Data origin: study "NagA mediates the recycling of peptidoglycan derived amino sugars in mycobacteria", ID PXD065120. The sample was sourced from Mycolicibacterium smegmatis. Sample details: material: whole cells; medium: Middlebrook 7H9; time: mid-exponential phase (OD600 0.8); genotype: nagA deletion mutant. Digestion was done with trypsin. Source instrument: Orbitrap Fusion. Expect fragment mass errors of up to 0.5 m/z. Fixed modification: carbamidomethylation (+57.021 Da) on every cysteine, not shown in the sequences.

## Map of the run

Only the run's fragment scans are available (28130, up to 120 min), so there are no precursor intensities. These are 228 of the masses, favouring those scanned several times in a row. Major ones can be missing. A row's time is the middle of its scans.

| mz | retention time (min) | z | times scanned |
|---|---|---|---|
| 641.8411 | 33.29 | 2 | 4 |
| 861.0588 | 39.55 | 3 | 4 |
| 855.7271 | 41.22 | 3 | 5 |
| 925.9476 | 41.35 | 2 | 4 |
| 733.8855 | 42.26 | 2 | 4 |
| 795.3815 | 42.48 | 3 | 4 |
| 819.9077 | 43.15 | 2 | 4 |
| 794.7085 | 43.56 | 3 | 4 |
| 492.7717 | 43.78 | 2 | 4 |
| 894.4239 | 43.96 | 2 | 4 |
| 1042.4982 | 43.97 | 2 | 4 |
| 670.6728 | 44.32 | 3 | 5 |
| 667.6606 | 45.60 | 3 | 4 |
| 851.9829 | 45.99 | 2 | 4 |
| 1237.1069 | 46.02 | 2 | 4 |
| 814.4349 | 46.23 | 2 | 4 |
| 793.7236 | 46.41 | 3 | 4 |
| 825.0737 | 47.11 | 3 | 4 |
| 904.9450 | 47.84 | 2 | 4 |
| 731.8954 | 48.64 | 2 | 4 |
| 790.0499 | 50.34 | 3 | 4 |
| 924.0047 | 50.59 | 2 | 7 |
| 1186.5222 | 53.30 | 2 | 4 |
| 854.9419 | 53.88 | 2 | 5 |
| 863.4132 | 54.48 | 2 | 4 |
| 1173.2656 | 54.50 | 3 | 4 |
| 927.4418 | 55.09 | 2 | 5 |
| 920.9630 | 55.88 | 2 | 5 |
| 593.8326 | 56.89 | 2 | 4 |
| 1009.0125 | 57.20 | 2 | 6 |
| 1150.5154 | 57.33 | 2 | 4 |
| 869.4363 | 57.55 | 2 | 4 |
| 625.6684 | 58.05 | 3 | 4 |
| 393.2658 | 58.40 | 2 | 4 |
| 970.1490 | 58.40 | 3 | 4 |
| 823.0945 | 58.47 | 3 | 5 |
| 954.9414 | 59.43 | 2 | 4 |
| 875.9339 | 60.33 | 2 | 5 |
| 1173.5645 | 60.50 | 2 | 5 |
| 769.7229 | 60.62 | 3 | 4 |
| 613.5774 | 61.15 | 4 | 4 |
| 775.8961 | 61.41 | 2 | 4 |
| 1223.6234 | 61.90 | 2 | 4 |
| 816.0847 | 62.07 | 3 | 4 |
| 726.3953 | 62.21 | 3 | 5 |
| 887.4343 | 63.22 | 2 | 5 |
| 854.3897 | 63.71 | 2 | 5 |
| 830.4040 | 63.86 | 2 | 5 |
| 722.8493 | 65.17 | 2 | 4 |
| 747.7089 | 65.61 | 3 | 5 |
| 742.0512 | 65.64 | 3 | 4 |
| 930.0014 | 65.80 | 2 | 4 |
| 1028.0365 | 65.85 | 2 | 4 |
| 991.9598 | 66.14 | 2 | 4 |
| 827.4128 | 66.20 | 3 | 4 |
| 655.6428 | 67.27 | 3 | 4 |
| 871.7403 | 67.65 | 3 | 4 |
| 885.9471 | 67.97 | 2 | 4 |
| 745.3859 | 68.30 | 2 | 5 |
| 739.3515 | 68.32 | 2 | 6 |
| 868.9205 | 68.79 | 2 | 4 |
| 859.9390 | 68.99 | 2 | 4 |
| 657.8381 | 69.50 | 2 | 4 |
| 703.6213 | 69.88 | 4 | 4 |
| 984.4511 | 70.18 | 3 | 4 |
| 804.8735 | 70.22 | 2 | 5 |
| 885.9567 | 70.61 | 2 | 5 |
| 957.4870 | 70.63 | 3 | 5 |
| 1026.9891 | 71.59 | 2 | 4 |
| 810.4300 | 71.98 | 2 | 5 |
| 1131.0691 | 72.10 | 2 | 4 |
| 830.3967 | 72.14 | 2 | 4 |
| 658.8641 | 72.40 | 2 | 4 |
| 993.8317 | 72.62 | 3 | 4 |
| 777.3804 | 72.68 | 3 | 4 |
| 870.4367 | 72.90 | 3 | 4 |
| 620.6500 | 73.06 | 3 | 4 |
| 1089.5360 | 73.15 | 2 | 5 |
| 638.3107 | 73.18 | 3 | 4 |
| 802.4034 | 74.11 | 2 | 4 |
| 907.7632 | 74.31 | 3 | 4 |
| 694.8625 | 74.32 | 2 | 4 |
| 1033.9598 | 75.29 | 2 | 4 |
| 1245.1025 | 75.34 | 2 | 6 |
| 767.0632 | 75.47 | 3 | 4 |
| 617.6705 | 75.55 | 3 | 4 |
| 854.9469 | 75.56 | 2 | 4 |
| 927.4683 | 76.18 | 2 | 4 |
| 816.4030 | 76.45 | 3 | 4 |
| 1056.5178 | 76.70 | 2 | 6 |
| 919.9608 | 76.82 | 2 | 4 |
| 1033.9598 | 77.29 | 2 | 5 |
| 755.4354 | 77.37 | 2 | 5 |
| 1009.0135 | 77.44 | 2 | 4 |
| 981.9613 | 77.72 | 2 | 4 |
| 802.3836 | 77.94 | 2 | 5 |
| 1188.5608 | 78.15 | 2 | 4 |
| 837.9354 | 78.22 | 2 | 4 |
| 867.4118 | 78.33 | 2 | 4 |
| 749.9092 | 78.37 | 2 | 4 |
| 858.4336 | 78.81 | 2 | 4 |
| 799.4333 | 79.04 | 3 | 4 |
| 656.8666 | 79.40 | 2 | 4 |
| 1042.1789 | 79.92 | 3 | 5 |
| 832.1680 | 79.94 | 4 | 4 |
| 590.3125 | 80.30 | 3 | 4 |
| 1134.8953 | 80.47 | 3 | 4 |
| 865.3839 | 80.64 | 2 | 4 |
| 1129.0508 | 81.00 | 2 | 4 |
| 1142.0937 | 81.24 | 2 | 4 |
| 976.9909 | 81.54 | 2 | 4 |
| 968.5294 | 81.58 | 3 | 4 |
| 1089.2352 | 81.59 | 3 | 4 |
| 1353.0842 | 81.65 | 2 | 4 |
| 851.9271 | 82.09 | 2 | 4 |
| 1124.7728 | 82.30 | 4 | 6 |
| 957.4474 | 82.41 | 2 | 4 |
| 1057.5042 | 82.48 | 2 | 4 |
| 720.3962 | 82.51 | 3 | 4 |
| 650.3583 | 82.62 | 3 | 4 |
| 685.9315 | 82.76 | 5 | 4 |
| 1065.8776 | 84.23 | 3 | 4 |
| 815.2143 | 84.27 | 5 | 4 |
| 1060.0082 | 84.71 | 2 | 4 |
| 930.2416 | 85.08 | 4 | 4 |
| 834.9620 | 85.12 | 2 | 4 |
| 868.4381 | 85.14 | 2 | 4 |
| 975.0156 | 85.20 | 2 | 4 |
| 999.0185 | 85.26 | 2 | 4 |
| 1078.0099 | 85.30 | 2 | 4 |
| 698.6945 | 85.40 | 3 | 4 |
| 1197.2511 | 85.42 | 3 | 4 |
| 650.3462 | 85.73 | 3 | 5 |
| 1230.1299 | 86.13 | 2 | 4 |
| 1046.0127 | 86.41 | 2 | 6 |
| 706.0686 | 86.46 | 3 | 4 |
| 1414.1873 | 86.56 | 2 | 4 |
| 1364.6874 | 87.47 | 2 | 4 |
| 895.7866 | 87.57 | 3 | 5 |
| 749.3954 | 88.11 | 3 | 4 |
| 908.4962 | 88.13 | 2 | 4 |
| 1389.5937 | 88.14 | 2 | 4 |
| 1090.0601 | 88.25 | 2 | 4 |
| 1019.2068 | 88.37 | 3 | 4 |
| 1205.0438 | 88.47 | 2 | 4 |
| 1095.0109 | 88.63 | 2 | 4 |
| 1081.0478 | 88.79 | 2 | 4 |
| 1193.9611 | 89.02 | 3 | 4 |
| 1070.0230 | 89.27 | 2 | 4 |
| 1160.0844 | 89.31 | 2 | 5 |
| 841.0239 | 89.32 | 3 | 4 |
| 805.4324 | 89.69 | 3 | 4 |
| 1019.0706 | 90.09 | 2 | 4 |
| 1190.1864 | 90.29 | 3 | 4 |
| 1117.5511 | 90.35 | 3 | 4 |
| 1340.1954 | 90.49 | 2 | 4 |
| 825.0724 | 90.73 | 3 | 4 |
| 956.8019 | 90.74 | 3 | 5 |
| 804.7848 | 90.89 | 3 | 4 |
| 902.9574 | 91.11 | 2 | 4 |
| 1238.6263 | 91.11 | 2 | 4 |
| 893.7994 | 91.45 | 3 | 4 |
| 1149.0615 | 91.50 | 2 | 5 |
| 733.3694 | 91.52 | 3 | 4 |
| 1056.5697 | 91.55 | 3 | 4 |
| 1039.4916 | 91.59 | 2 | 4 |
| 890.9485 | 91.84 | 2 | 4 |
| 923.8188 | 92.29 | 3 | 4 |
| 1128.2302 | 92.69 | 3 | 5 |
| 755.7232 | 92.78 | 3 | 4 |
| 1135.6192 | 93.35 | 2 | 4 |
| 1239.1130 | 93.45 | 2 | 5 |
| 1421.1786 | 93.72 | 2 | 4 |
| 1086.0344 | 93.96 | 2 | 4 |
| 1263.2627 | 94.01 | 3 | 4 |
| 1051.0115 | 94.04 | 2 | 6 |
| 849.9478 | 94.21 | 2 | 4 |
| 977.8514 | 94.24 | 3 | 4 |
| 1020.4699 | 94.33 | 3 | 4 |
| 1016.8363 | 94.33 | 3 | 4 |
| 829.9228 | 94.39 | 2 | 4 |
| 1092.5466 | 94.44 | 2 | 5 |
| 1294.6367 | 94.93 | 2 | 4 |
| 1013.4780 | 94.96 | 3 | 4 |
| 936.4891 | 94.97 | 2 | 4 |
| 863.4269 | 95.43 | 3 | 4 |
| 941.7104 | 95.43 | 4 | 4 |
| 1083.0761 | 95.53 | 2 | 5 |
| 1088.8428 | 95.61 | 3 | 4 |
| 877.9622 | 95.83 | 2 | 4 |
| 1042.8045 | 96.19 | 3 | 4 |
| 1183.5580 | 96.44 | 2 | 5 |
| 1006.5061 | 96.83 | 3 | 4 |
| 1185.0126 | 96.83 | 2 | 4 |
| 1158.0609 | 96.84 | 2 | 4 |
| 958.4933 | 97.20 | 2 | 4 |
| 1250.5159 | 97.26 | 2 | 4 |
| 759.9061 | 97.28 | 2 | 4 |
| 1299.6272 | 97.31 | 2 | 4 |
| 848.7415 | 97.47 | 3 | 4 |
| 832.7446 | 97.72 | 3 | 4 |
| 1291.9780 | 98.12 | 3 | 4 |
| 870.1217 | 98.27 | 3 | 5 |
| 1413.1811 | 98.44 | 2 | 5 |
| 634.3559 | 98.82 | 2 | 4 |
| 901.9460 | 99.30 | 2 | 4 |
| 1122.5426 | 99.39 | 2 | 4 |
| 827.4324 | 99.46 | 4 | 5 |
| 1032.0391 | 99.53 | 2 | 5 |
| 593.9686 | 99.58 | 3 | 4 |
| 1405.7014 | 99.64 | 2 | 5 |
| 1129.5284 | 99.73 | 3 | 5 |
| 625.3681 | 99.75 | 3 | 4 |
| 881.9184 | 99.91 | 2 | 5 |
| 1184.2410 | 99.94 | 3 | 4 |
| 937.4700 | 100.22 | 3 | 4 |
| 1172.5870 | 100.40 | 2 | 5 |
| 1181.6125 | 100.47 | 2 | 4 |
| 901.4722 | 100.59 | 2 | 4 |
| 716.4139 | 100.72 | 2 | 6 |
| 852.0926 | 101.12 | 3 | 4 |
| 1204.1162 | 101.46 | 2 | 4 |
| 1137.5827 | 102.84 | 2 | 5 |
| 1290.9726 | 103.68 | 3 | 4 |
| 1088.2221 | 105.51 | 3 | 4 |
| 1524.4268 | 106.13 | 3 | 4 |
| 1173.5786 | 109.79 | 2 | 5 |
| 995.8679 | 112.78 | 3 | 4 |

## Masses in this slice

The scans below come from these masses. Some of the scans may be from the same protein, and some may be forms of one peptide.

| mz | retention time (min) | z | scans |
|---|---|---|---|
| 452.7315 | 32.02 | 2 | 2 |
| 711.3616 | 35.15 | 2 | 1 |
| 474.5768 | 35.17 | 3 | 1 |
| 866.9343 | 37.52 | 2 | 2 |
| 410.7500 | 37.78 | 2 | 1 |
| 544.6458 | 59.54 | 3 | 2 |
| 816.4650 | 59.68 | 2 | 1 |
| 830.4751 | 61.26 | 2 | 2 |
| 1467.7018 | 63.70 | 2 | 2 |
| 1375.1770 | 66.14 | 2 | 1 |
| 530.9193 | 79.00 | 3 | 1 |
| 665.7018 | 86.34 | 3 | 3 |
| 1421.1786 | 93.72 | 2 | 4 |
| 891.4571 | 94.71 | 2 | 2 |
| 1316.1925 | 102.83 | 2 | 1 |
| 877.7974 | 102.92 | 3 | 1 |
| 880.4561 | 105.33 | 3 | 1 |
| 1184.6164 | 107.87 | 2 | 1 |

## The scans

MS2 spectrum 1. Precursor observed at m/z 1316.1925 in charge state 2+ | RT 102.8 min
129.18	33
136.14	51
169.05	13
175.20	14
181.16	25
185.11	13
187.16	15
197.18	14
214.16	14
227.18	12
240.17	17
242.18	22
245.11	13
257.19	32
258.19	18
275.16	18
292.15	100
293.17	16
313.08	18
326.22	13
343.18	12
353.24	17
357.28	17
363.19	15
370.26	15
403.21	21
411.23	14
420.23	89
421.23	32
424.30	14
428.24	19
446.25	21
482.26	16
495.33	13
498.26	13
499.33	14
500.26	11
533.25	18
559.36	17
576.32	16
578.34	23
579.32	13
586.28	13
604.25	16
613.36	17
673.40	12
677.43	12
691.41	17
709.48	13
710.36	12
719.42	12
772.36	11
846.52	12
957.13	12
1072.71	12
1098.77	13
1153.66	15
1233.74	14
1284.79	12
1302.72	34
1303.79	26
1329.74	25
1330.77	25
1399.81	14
Identified fragments: [(275.16, "b2-NH3"), (292.15, "b2"), (403.21, "b3-NH3"), (420.23, "b3"), (421.23, "b3 13C"), (533.25, "b4"), (576.32, "a5"), (586.28, "b5-H2O"), (604.25, "b5"), (691.41, "a6 or y13-H2O²⁺"), (709.48, "y7-H2O"), (719.42, "b6"), (772.36, "b7-H2O"), (957.13, "y19²⁺"), (1284.79, "y12-H2O"), (1302.72, "y12"), (1303.79, "y12 13C"), (1329.74, "b13"), (1330.77, "b13 13C"), (1399.81, "y13")]
Call: YQQIADASGIANPDLIHPGQVLTIP - probable, 90%
Source protein: LysM domain protein (MSMEI_3575, I7FMU4)

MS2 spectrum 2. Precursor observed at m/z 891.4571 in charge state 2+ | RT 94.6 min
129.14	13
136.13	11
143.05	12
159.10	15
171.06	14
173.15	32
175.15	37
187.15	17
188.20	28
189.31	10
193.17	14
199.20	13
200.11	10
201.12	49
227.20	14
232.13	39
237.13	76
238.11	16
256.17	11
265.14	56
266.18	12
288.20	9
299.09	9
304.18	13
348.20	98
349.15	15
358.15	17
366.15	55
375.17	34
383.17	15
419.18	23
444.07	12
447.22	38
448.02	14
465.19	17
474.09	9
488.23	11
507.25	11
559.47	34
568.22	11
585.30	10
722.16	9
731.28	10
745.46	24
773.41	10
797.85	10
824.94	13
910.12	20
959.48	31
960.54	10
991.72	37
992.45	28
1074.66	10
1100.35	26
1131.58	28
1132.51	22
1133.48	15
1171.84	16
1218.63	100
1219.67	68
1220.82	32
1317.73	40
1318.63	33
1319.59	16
Identified fragments: [(136.13, "imm(Y)"), (159.10, "imm(W)"), (175.15, "y1"), (237.13, "a2"), (265.14, "b2"), (304.18, "y2"), (348.20, "b3-H2O"), (358.15, "y3-NH3"), (366.15, "b3"), (375.17, "y3"), (447.22, "b4-H2O"), (448.02, "b4-H2O 13C"), (465.19, "b4"), (488.23, "y4"), (559.47, "y5"), (745.46, "y6"), (959.48, "y8"), (960.54, "y8 13C"), (1074.66, "y9"), (1131.58, "y10"), (1132.51, "y10 13C"), (1218.63, "y11"), (1219.67, "y11 13C"), (1317.73, "y12"), (1318.63, "y12 13C")]
Call: TYTVVSGDTLWAIAER - secure, 99%
Source protein: LysM domain protein (MSMEI_3575, I7FMU4)

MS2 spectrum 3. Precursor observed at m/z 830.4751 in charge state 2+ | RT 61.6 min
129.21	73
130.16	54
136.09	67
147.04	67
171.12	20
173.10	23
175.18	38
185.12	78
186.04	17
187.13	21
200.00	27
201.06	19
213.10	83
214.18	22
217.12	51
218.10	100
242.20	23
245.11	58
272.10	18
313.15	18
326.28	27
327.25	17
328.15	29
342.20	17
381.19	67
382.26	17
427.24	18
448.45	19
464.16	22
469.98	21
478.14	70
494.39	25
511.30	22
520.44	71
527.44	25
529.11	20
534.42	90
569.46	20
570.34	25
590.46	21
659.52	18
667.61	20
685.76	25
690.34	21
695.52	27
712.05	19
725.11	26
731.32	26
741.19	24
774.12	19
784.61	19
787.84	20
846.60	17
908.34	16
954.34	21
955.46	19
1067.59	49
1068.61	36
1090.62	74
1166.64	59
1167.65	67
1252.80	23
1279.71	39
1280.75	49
Identified fragments: [(136.09, "imm(Y)"), (147.04, "y1"), (185.12, "a2"), (213.10, "b2"), (218.10, "y2"), (326.28, "b3"), (381.19, "y3"), (382.26, "y3 13C"), (494.39, "y4"), (534.42, "b9²⁺"), (774.12, "y13²⁺"), (954.34, "b8"), (1067.59, "b9"), (1068.61, "b9 13C"), (1166.64, "b10"), (1279.71, "b11")]
Call: LVLQDDRNLVLYAK - secure, 99%
Source protein: LysM domain protein (MSMEI_3575, I7FMU4)

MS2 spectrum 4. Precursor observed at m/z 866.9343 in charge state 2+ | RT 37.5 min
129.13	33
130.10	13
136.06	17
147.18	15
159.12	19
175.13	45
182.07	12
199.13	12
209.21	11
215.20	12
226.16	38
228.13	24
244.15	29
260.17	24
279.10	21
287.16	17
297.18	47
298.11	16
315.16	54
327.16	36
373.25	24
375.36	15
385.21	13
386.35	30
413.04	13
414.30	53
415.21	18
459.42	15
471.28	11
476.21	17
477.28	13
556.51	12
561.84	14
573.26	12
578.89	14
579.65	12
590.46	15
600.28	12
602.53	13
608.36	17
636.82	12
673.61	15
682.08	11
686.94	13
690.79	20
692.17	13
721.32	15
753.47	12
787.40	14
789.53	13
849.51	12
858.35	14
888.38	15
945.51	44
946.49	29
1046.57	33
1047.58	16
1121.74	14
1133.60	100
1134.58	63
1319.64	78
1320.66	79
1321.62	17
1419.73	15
Identified fragments: [(159.12, "imm(W)"), (175.13, "y1"), (226.16, "b2-H2O"), (244.15, "b2"), (287.16, "a3"), (297.18, "b3-H2O"), (315.16, "b3"), (373.25, "y3"), (386.35, "a4"), (414.30, "b4"), (415.21, "b4 13C"), (471.28, "y4-NH3"), (600.28, "b5"), (787.40, "y7"), (888.38, "y8"), (945.51, "y9"), (1046.57, "y10"), (1047.58, "y10 13C"), (1133.60, "y11"), (1134.58, "y11 13C"), (1319.64, "y12"), (1320.66, "y12 13C")]
Call: DKAVWSTGTNGQDVVR - secure, 99%
Source protein: LysM domain protein (MSMEI_3575, I7FMU4)

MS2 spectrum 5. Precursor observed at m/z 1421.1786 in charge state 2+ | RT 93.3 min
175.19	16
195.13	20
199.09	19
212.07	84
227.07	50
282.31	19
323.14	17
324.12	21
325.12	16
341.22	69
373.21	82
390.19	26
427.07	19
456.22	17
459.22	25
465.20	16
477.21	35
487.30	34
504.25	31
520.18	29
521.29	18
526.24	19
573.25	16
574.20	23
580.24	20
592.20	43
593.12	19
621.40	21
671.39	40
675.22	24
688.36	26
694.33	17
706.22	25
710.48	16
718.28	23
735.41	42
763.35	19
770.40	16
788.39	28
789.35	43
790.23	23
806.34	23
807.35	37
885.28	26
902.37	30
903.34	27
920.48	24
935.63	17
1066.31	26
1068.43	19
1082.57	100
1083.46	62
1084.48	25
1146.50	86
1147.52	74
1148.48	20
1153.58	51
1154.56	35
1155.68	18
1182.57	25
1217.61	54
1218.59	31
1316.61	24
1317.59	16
Identified fragments: [(195.13, "b2-NH3"), (212.07, "b2"), (323.14, "b3-H2O"), (324.12, "b3-NH3"), (341.22, "b3"), (373.21, "y3"), (504.25, "b4"), (520.18, "y4"), (573.25, "b5-H2O"), (574.20, "b5-NH3"), (621.40, "y5"), (688.36, "b6-H2O"), (706.22, "b6"), (718.28, "y6-NH3"), (735.41, "y6"), (789.35, "b7-H2O"), (807.35, "b7"), (902.37, "b8-H2O"), (920.48, "b8"), (1146.50, "y10"), (1147.52, "y10 13C"), (1182.57, "b10"), (1217.61, "y11"), (1218.59, "y11 13C"), (1316.61, "y12"), (1317.59, "y12 13C")]
Call: NPEYSDTLYVTELVAPNTVNTM[Oxidation]PEK - secure, 99%
Source protein: Transaldolase (tal, A0QWX9)

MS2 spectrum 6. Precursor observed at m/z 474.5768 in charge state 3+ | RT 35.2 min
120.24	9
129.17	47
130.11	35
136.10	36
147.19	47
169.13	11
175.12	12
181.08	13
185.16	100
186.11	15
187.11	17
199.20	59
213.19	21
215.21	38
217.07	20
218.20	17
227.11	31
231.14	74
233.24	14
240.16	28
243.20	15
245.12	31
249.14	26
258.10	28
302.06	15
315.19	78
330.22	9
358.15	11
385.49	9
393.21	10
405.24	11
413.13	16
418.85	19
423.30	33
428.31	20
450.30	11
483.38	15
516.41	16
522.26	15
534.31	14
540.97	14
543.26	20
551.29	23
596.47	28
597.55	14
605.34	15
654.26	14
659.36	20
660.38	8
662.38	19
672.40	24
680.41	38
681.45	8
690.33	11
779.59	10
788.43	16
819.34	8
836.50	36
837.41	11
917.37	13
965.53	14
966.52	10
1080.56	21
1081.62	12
Identified fragments: [(120.24, "imm(F)"), (129.17, "y1-H2O"), (147.19, "y1"), (185.16, "a2"), (213.19, "b2"), (405.24, "y3-H2O"), (418.85, "y7²⁺"), (423.30, "y3"), (483.38, "y8²⁺"), (534.31, "y4-NH3"), (540.97, "y9²⁺"), (551.29, "y4"), (596.47, "y10-H2O²⁺"), (605.34, "y10²⁺"), (680.41, "y5"), (681.45, "y5 13C"), (779.59, "y6"), (819.34, "y7-NH3"), (836.50, "y7"), (837.41, "y7 13C"), (965.53, "y8"), (966.52, "y8 13C"), (1080.56, "y9"), (1081.62, "y9 13C")]
Call: VLEDEGVEKFEK - secure, 99%
Source protein: Transaldolase (tal, A0QWX9)

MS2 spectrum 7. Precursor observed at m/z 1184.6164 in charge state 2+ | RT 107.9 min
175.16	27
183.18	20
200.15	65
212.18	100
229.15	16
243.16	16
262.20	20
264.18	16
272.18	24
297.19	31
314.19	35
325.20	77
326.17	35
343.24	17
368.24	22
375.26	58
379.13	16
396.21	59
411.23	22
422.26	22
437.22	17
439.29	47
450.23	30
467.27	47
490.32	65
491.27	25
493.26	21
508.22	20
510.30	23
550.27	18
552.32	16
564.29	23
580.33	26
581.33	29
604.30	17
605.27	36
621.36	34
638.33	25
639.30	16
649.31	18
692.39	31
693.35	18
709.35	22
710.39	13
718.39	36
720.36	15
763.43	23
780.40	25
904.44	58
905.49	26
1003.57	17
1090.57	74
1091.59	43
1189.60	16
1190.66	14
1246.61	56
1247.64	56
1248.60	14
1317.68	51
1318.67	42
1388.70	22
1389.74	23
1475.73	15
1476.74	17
Identified fragments: [(175.16, "y1"), (183.18, "b2-NH3"), (200.15, "b2"), (262.20, "y2"), (297.19, "b3-NH3"), (314.19, "b3"), (375.26, "y3"), (411.23, "b4"), (490.32, "y4"), (491.27, "y4 13C"), (508.22, "b5-NH3"), (605.27, "y5"), (621.36, "b6-NH3"), (638.33, "b6"), (692.39, "b7-NH3"), (693.35, "b7-NH3 13C"), (709.35, "b7"), (718.39, "y6"), (763.43, "b8-NH3"), (780.40, "b8"), (904.44, "y7"), (905.49, "y7 13C"), (1003.57, "y8"), (1090.57, "y9"), (1091.59, "y9 13C"), (1189.60, "y10"), (1190.66, "y10 13C"), (1246.61, "y11"), (1317.68, "y12"), (1318.67, "y12 13C"), (1388.70, "y13"), (1389.74, "y13 13C"), (1475.73, "y14"), (1476.74, "y14 13C")]
Call: AQNPNLAALSAAGVSVWLDDLSR - secure, 99%
Source protein: Transaldolase (tal, A0QWX9)

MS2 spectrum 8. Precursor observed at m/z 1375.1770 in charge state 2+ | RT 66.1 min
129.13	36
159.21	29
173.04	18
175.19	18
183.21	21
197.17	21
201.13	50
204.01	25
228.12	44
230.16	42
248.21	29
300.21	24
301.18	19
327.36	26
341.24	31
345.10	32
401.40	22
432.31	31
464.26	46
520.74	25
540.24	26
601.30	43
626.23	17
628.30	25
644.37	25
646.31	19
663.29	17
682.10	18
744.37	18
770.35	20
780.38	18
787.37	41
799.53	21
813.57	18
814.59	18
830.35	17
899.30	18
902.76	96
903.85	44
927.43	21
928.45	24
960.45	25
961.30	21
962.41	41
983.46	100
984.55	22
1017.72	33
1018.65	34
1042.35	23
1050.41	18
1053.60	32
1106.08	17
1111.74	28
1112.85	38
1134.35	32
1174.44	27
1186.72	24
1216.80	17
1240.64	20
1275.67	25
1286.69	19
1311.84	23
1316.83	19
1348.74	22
Identified fragments: [(129.13, "y1-H2O"), (159.21, "imm(W)"), (173.04, "a2"), (183.21, "b2-H2O"), (201.13, "b2"), (230.16, "y2-H2O"), (248.21, "y2"), (300.21, "b3"), (464.26, "y4"), (601.30, "y5"), (626.23, "b6-H2O"), (644.37, "b6"), (770.35, "y6-NH3"), (787.37, "y6"), (962.41, "b9"), (983.46, "y8"), (984.55, "y8 13C"), (1053.60, "y18²⁺"), (1174.44, "b11"), (1240.64, "y10")]
Call: AEVQTDGNFVLYTAEKPVWHTDTK - secure, 99%
Source protein: LysM domain protein (MSMEI_3575, I7FMU4)

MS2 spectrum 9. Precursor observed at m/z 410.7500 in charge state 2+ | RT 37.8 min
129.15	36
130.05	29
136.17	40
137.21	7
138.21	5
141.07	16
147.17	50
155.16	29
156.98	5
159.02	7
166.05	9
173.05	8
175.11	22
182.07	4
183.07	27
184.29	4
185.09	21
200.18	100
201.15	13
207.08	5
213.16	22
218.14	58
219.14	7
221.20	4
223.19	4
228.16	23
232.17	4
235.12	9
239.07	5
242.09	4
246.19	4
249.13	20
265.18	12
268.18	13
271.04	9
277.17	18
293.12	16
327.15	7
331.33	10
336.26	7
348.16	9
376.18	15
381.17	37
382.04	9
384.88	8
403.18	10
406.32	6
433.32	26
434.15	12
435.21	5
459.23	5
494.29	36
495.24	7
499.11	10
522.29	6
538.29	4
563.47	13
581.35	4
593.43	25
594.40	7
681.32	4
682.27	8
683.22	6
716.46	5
Against scan 3, this peptide measures about 839.45 Da lighter. The peaks in common include that scan's y1, y2, y3 and y4. Shifted by that mass: that scan's b9 to 228.16 (b2 here), b10 to 327.15 (b3 here).
Identified fragments: [(129.15, "y1-H2O"), (136.17, "imm(Y)"), (147.17, "y1"), (200.18, "a2"), (218.14, "y2"), (228.16, "b2"), (327.15, "b3"), (381.17, "y3"), (382.04, "y3 13C"), (494.29, "y4"), (495.24, "y4 13C"), (593.43, "y5"), (594.40, "y5 13C")]
Call: NLVLYAK - secure, 99%
Source protein: LysM domain protein (MSMEI_3575, I7FMU4)

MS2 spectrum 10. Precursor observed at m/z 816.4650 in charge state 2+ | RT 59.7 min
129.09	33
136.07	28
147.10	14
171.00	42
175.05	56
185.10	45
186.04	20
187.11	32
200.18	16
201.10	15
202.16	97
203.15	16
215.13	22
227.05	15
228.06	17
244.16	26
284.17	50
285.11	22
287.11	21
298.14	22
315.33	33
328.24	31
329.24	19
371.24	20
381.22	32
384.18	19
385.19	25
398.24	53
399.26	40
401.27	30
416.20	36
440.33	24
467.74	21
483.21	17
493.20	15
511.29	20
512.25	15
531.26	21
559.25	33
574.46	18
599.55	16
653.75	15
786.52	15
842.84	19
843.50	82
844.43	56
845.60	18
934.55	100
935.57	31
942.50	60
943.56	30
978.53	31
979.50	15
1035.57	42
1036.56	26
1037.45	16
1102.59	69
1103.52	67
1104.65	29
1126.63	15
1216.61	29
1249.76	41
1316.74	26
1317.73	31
Identified fragments: [(171.00, "b2"), (175.05, "y1"), (284.17, "b3"), (440.33, "y3"), (467.74, "y8²⁺"), (934.55, "y8"), (935.57, "y8 13C"), (1035.57, "y9"), (1036.56, "y9 13C"), (1249.76, "y11")]
Call: AVLVDVTPQGLVQHR - secure, 99%
Source protein: Transcriptional regulator, MarR family (MSMEI_6726, I7GBY6)

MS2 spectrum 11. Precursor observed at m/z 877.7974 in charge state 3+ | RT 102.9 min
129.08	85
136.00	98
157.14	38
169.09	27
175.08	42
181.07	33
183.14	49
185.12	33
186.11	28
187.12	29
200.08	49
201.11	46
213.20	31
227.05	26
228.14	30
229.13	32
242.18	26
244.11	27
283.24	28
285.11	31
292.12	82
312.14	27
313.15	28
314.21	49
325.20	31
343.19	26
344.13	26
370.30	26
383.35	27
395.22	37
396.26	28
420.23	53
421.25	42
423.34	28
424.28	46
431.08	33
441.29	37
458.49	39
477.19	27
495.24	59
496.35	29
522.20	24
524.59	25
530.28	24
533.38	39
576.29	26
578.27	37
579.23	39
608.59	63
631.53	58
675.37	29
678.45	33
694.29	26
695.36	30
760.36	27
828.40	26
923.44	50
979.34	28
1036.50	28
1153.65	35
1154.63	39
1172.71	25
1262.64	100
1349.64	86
The same neutral mass as scan 1, in a different charge state and at about the same time. Recurring here: that scan's b2, b3 and b4.
Identified fragments: [(136.00, "imm(Y)"), (229.13, "y2"), (292.12, "b2"), (312.14, "y3-H2O"), (420.23, "b3"), (524.59, "b10²⁺ or y5-H2O"), (533.38, "b4"), (576.29, "a5"), (1036.50, "b20-H2O²⁺")]
Call: YQQIADASGIANPDLIHPGQVLTIP - uncertain, 60%; something unlisted - uncertain, 40%
Source protein: LysM domain protein (MSMEI_3575, I7FMU4), if the peptide is right

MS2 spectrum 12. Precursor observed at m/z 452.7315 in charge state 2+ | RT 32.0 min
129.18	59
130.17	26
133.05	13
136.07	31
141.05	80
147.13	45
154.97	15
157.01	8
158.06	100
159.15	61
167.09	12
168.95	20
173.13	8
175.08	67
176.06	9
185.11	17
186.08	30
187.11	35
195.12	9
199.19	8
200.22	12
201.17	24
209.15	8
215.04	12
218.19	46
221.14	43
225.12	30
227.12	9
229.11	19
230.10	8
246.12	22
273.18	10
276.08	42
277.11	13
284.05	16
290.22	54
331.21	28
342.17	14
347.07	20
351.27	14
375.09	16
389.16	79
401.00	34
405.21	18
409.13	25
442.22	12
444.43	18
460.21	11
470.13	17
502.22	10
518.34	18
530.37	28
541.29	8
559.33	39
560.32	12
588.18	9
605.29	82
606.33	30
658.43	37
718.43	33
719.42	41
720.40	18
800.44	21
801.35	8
Identified fragments: [(129.18, "y1-H2O"), (147.13, "y1"), (158.06, "a2"), (186.08, "b2"), (200.22, "y2-H2O"), (201.17, "y2-NH3"), (218.19, "y2"), (331.21, "y3"), (559.33, "y5"), (560.32, "y5 13C"), (719.42, "y6"), (720.40, "y6 13C")]
Call: NACDLLAK - secure, 99%
Source protein: Transaldolase (tal, A0QWX9)

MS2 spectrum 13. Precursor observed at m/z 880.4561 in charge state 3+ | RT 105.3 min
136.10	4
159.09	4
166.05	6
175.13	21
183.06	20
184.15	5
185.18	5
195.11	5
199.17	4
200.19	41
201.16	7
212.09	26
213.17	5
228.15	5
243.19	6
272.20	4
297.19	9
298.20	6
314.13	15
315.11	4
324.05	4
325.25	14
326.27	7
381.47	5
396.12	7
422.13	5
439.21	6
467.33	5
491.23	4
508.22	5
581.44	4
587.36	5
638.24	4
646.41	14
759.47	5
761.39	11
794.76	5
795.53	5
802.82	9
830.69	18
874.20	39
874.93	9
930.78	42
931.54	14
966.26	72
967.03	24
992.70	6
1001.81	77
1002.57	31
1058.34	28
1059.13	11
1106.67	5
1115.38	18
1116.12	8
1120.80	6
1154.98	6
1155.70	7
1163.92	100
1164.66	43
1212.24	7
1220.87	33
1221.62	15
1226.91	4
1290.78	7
Compared with scan 7, the neutral mass is about 271.13 Da heavier. Shared peaks include that scan's b2, b3, b6 and y1. Moved by the same mass: that scan's y3 to 646.41 (y5 here), y4 to 761.39 (y6 here).
Identified fragments: [(159.09, "imm(W)"), (175.13, "y1"), (183.06, "b2-NH3"), (200.19, "b2"), (272.20, "y2-H2O"), (297.19, "b3-NH3"), (314.13, "b3"), (508.22, "b5-NH3"), (581.44, "b13-H2O²⁺"), (638.24, "b6"), (646.41, "y5"), (759.47, "y13²⁺"), (761.39, "y6"), (830.69, "y15²⁺"), (874.20, "y16²⁺"), (930.78, "y17²⁺"), (966.26, "y18²⁺"), (1001.81, "y19²⁺"), (1058.34, "y20²⁺"), (1115.38, "y21²⁺"), (1163.92, "y22²⁺"), (1220.87, "y23²⁺")]
Call: AQNPNLAALSAAGVSVWLDDLSRDR - secure, 99%
Source protein: Transaldolase (tal, A0QWX9)

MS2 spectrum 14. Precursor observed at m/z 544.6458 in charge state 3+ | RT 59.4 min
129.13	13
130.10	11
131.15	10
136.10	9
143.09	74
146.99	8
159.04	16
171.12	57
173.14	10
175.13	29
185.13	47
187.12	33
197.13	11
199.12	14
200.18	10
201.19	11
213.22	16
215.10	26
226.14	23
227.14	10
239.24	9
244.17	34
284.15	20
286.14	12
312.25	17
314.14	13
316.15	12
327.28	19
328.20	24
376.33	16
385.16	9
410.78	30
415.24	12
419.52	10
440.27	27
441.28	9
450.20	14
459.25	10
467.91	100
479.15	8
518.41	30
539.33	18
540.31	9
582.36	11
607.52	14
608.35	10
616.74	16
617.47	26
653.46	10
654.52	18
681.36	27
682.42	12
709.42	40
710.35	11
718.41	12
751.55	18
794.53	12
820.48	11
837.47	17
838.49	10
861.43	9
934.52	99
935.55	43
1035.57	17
The same neutral mass as scan 10, at another charge and at about the same time. Shared peaks include that scan's b2, b3, y1, y3, y8, y8²⁺ and y9.
Identified fragments: [(143.09, "a2"), (171.12, "b2"), (175.13, "y1"), (284.15, "b3"), (312.25, "y2"), (419.52, "y7²⁺"), (440.27, "y3"), (441.28, "y3 13C"), (467.91, "y8²⁺"), (518.41, "y9²⁺"), (539.33, "y4"), (709.42, "y6"), (710.35, "y6 13C"), (820.48, "y7-NH3"), (837.47, "y7"), (838.49, "y7 13C"), (934.52, "y8"), (935.55, "y8 13C"), (1035.57, "y9")]
Call: AVLVDVTPQGLVQHR - secure, 99%
Source protein: Transcriptional regulator, MarR family (MSMEI_6726, I7GBY6)

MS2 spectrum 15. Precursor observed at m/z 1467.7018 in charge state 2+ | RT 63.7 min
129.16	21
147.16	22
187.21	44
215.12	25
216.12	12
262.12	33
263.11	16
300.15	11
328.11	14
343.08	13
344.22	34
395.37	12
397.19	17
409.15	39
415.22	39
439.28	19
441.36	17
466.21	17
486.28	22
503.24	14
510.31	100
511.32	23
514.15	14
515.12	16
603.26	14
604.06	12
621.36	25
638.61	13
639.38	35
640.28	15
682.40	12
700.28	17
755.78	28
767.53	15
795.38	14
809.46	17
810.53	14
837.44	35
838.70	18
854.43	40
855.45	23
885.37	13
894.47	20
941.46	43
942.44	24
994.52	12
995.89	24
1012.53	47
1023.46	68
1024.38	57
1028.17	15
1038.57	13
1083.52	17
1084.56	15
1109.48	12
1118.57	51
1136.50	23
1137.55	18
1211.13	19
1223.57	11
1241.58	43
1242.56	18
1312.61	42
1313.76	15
Identified fragments: [(129.16, "y1-H2O"), (147.16, "y1"), (187.21, "a2"), (215.12, "b2"), (262.12, "y2"), (344.22, "b3"), (397.19, "b4-H2O"), (409.15, "y3"), (415.22, "b4"), (486.28, "a5"), (510.31, "y4"), (511.32, "y4 13C"), (639.38, "y5"), (640.28, "y5 13C"), (682.40, "b7-H2O"), (700.28, "b7"), (809.46, "a8"), (837.44, "b8"), (854.43, "y7"), (855.45, "y7 13C"), (894.47, "b9"), (941.46, "y8"), (942.44, "y8 13C"), (994.52, "y9-H2O"), (1012.53, "y9"), (1023.46, "b10"), (1083.52, "y10"), (1136.50, "b11"), (1137.55, "b11 13C"), (1211.13, "y24²⁺"), (1223.57, "y12-H2O"), (1241.58, "y12"), (1242.56, "y12 13C"), (1312.61, "y13"), (1313.76, "y13 13C")]
Call: TLEAVADHGEITGNTIAGTAASSQETFDK - secure, 99%
Source protein: Transaldolase (tal, A0QWX9)

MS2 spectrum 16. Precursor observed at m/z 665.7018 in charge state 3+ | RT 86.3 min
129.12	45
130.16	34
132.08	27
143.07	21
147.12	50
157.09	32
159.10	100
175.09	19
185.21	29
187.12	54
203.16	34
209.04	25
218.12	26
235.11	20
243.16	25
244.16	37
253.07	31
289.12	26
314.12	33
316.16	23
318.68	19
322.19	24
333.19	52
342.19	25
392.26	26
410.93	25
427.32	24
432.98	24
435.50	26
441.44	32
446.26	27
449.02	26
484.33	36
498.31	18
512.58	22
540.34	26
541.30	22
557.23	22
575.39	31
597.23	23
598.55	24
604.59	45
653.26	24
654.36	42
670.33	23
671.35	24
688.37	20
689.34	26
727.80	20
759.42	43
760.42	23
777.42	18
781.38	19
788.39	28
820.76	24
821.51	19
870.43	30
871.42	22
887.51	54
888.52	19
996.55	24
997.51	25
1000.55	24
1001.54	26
Identified fragments: [(129.12, "y1-H2O"), (147.12, "y1"), (157.09, "a2"), (159.10, "imm(W)"), (185.21, "b2"), (316.16, "y2-NH3"), (322.19, "b3"), (333.19, "y2"), (446.26, "y3"), (498.31, "b9²⁺"), (557.23, "y9²⁺ or y4-H2O"), (575.39, "y4"), (604.59, "y15³⁺"), (653.26, "b6"), (654.36, "b12²⁺"), (671.35, "y5-NH3"), (688.37, "y5"), (759.42, "y6"), (760.42, "y6 13C"), (781.38, "b7"), (870.43, "y7-NH3"), (887.51, "y7"), (888.52, "y7 13C"), (1000.55, "y8")]
Call: LAHDTDKTILQAIELWK - secure, 99%
Source protein: Transaldolase (tal, A0QWX9)

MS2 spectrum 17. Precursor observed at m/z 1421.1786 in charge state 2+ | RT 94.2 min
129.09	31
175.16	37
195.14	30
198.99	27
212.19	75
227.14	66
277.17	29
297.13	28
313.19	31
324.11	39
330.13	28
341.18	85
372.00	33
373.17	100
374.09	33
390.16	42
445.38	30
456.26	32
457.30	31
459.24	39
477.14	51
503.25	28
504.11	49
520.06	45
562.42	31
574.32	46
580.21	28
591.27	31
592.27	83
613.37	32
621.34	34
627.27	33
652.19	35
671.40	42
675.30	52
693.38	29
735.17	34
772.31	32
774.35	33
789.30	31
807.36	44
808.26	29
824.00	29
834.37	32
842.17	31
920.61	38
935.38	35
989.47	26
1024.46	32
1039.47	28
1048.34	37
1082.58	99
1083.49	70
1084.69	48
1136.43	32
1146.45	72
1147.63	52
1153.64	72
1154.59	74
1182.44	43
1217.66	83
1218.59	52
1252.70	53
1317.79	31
Same precursor as scan 5. Shared peaks include that scan's b7, b10, y3, y4, y5, y6, y10 and y11.
Identified fragments: [(129.09, "y1-H2O"), (212.19, "b2"), (313.19, "a3"), (324.11, "b3-NH3"), (341.18, "b3"), (373.17, "y3"), (374.09, "y3 13C"), (503.25, "y4-NH3"), (504.11, "b4"), (520.06, "y4"), (591.27, "b5"), (621.34, "y5"), (735.17, "y6"), (789.30, "b7-H2O"), (807.36, "b7"), (808.26, "b7 13C"), (834.37, "y7"), (935.38, "y8"), (1146.45, "y10"), (1147.63, "y10 13C"), (1182.44, "b10"), (1217.66, "y11"), (1218.59, "y11 13C")]
Call: NPEYSDTLYVTELVAPNTVNTM[Oxidation]PEK - secure, 99%
Source protein: Transaldolase (tal, A0QWX9)

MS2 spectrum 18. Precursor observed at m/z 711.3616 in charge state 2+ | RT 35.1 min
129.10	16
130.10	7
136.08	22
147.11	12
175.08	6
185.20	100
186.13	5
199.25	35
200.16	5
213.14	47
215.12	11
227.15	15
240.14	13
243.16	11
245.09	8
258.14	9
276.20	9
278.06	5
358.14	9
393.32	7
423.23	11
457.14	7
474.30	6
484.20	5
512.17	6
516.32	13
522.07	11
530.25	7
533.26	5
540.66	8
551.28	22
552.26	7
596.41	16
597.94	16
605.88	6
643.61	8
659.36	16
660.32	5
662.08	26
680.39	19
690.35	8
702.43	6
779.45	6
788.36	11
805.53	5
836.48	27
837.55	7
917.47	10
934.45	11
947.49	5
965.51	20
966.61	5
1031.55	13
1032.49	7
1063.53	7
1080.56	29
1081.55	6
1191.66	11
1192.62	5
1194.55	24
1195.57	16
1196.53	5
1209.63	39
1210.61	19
The same neutral mass as scan 6, at another charge and at about the same time. Recurring here: scan 6's y1, y3, y4, y5, y6, y7, y8 and y9.
Identified fragments: [(129.10, "y1-H2O"), (147.11, "y1"), (185.20, "a2"), (213.14, "b2"), (258.14, "y2-H2O"), (276.20, "y2"), (423.23, "y3"), (457.14, "b4"), (474.30, "y8-H2O²⁺"), (533.26, "y4-H2O"), (551.28, "y4"), (552.26, "y4 13C"), (596.41, "y10-H2O²⁺"), (662.08, "y11²⁺"), (680.39, "y5"), (702.43, "prec-H2O²⁺"), (779.45, "y6"), (836.48, "y7"), (837.55, "y7 13C"), (947.49, "y8-H2O"), (965.51, "y8"), (966.61, "y8 13C"), (1063.53, "y9-NH3"), (1080.56, "y9"), (1081.55, "y9 13C"), (1191.66, "y10-H2O"), (1209.63, "y10"), (1210.61, "y10 13C")]
Call: VLEDEGVEKFEK - secure, 99%
Source protein: Transaldolase (tal, A0QWX9)

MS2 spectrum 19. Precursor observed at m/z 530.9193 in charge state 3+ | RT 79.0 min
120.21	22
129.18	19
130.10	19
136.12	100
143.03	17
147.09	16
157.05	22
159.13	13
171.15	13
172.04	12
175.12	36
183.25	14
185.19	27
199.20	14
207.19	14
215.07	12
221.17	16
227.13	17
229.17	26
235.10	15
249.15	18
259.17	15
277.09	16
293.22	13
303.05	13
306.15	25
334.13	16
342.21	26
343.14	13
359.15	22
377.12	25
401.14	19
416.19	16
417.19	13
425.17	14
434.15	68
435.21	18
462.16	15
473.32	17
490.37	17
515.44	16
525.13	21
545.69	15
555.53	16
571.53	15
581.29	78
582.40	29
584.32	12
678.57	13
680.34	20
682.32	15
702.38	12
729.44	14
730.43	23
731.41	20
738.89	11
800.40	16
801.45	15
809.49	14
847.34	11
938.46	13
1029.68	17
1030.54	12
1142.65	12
Identified fragments: [(120.21, "imm(F)"), (136.12, "imm(Y)"), (157.05, "a2 or y1-H2O"), (175.12, "y1"), (185.19, "b2"), (359.15, "y3-H2O"), (377.12, "y3"), (401.14, "b4-H2O"), (416.19, "y4-H2O"), (434.15, "y4"), (435.21, "y4 13C"), (490.37, "b5"), (525.13, "prec-H2O³⁺"), (581.29, "y5"), (582.40, "y5 13C"), (680.34, "y6"), (809.49, "y7"), (938.46, "y8")]
Call: LAYAAYEEVFGSDR - secure, 99%
Source protein: Transaldolase (tal, A0QWX9)

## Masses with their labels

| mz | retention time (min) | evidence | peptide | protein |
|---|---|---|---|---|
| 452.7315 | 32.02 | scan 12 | NACDLLAK | tal |
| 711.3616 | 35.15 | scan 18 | VLEDEGVEKFEK | tal |
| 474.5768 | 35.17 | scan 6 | VLEDEGVEKFEK | tal |
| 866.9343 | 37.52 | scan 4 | DKAVWSTGTNGQDVVR | LysM domain protein (I7FMU4) |
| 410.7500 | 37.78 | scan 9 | NLVLYAK | LysM domain protein (I7FMU4) |
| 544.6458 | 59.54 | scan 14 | AVLVDVTPQGLVQHR | Transcriptional regulator, MarR family (I7GBY6) |
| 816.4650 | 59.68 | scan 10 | AVLVDVTPQGLVQHR | Transcriptional regulator, MarR family (I7GBY6) |
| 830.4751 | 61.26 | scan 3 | LVLQDDRNLVLYAK | LysM domain protein (I7FMU4) |
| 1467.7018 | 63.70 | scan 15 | TLEAVADHGEITGNTIAGTAASSQETFDK | tal |
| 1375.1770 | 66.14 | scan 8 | AEVQTDGNFVLYTAEKPVWHTDTK | LysM domain protein (I7FMU4) |
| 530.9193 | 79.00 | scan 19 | LAYAAYEEVFGSDR | tal |
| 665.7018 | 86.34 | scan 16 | LAHDTDKTILQAIELWK | tal |
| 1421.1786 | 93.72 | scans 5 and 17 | NPEYSDTLYVTELVAPNTVNTM[Oxidation]PEK | tal |
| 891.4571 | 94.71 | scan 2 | TYTVVSGDTLWAIAER | LysM domain protein (I7FMU4) |
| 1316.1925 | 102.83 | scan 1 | YQQIADASGIANPDLIHPGQVLTIP | LysM domain protein (I7FMU4) |
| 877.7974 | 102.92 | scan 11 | YQQIADASGIANPDLIHPGQVLTIP (uncertain) | LysM domain protein (I7FMU4), if the peptide is right |
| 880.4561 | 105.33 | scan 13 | AQNPNLAALSAAGVSVWLDDLSRDR | tal |
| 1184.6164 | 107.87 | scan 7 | AQNPNLAALSAAGVSVWLDDLSR | tal |

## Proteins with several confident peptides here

- Scans 1, 2, 3, 4, 8 and 9: 6 peptides of LysM domain protein (MSMEI_3575, I7FMU4). These scans cover residues 40-79, 86-99, 161-176 and 184-208 of its 208 residues. Scan 11 may belong here too.
- Scans 5, 6, 7, 12, 13, 15, 16, 17, 18 and 19: 8 peptides of Transaldolase (tal, A0QWX9). These scans cover residues 2-26, 89-96, 116-132, 239-252, 275-328 and 342-353 of its 371 residues.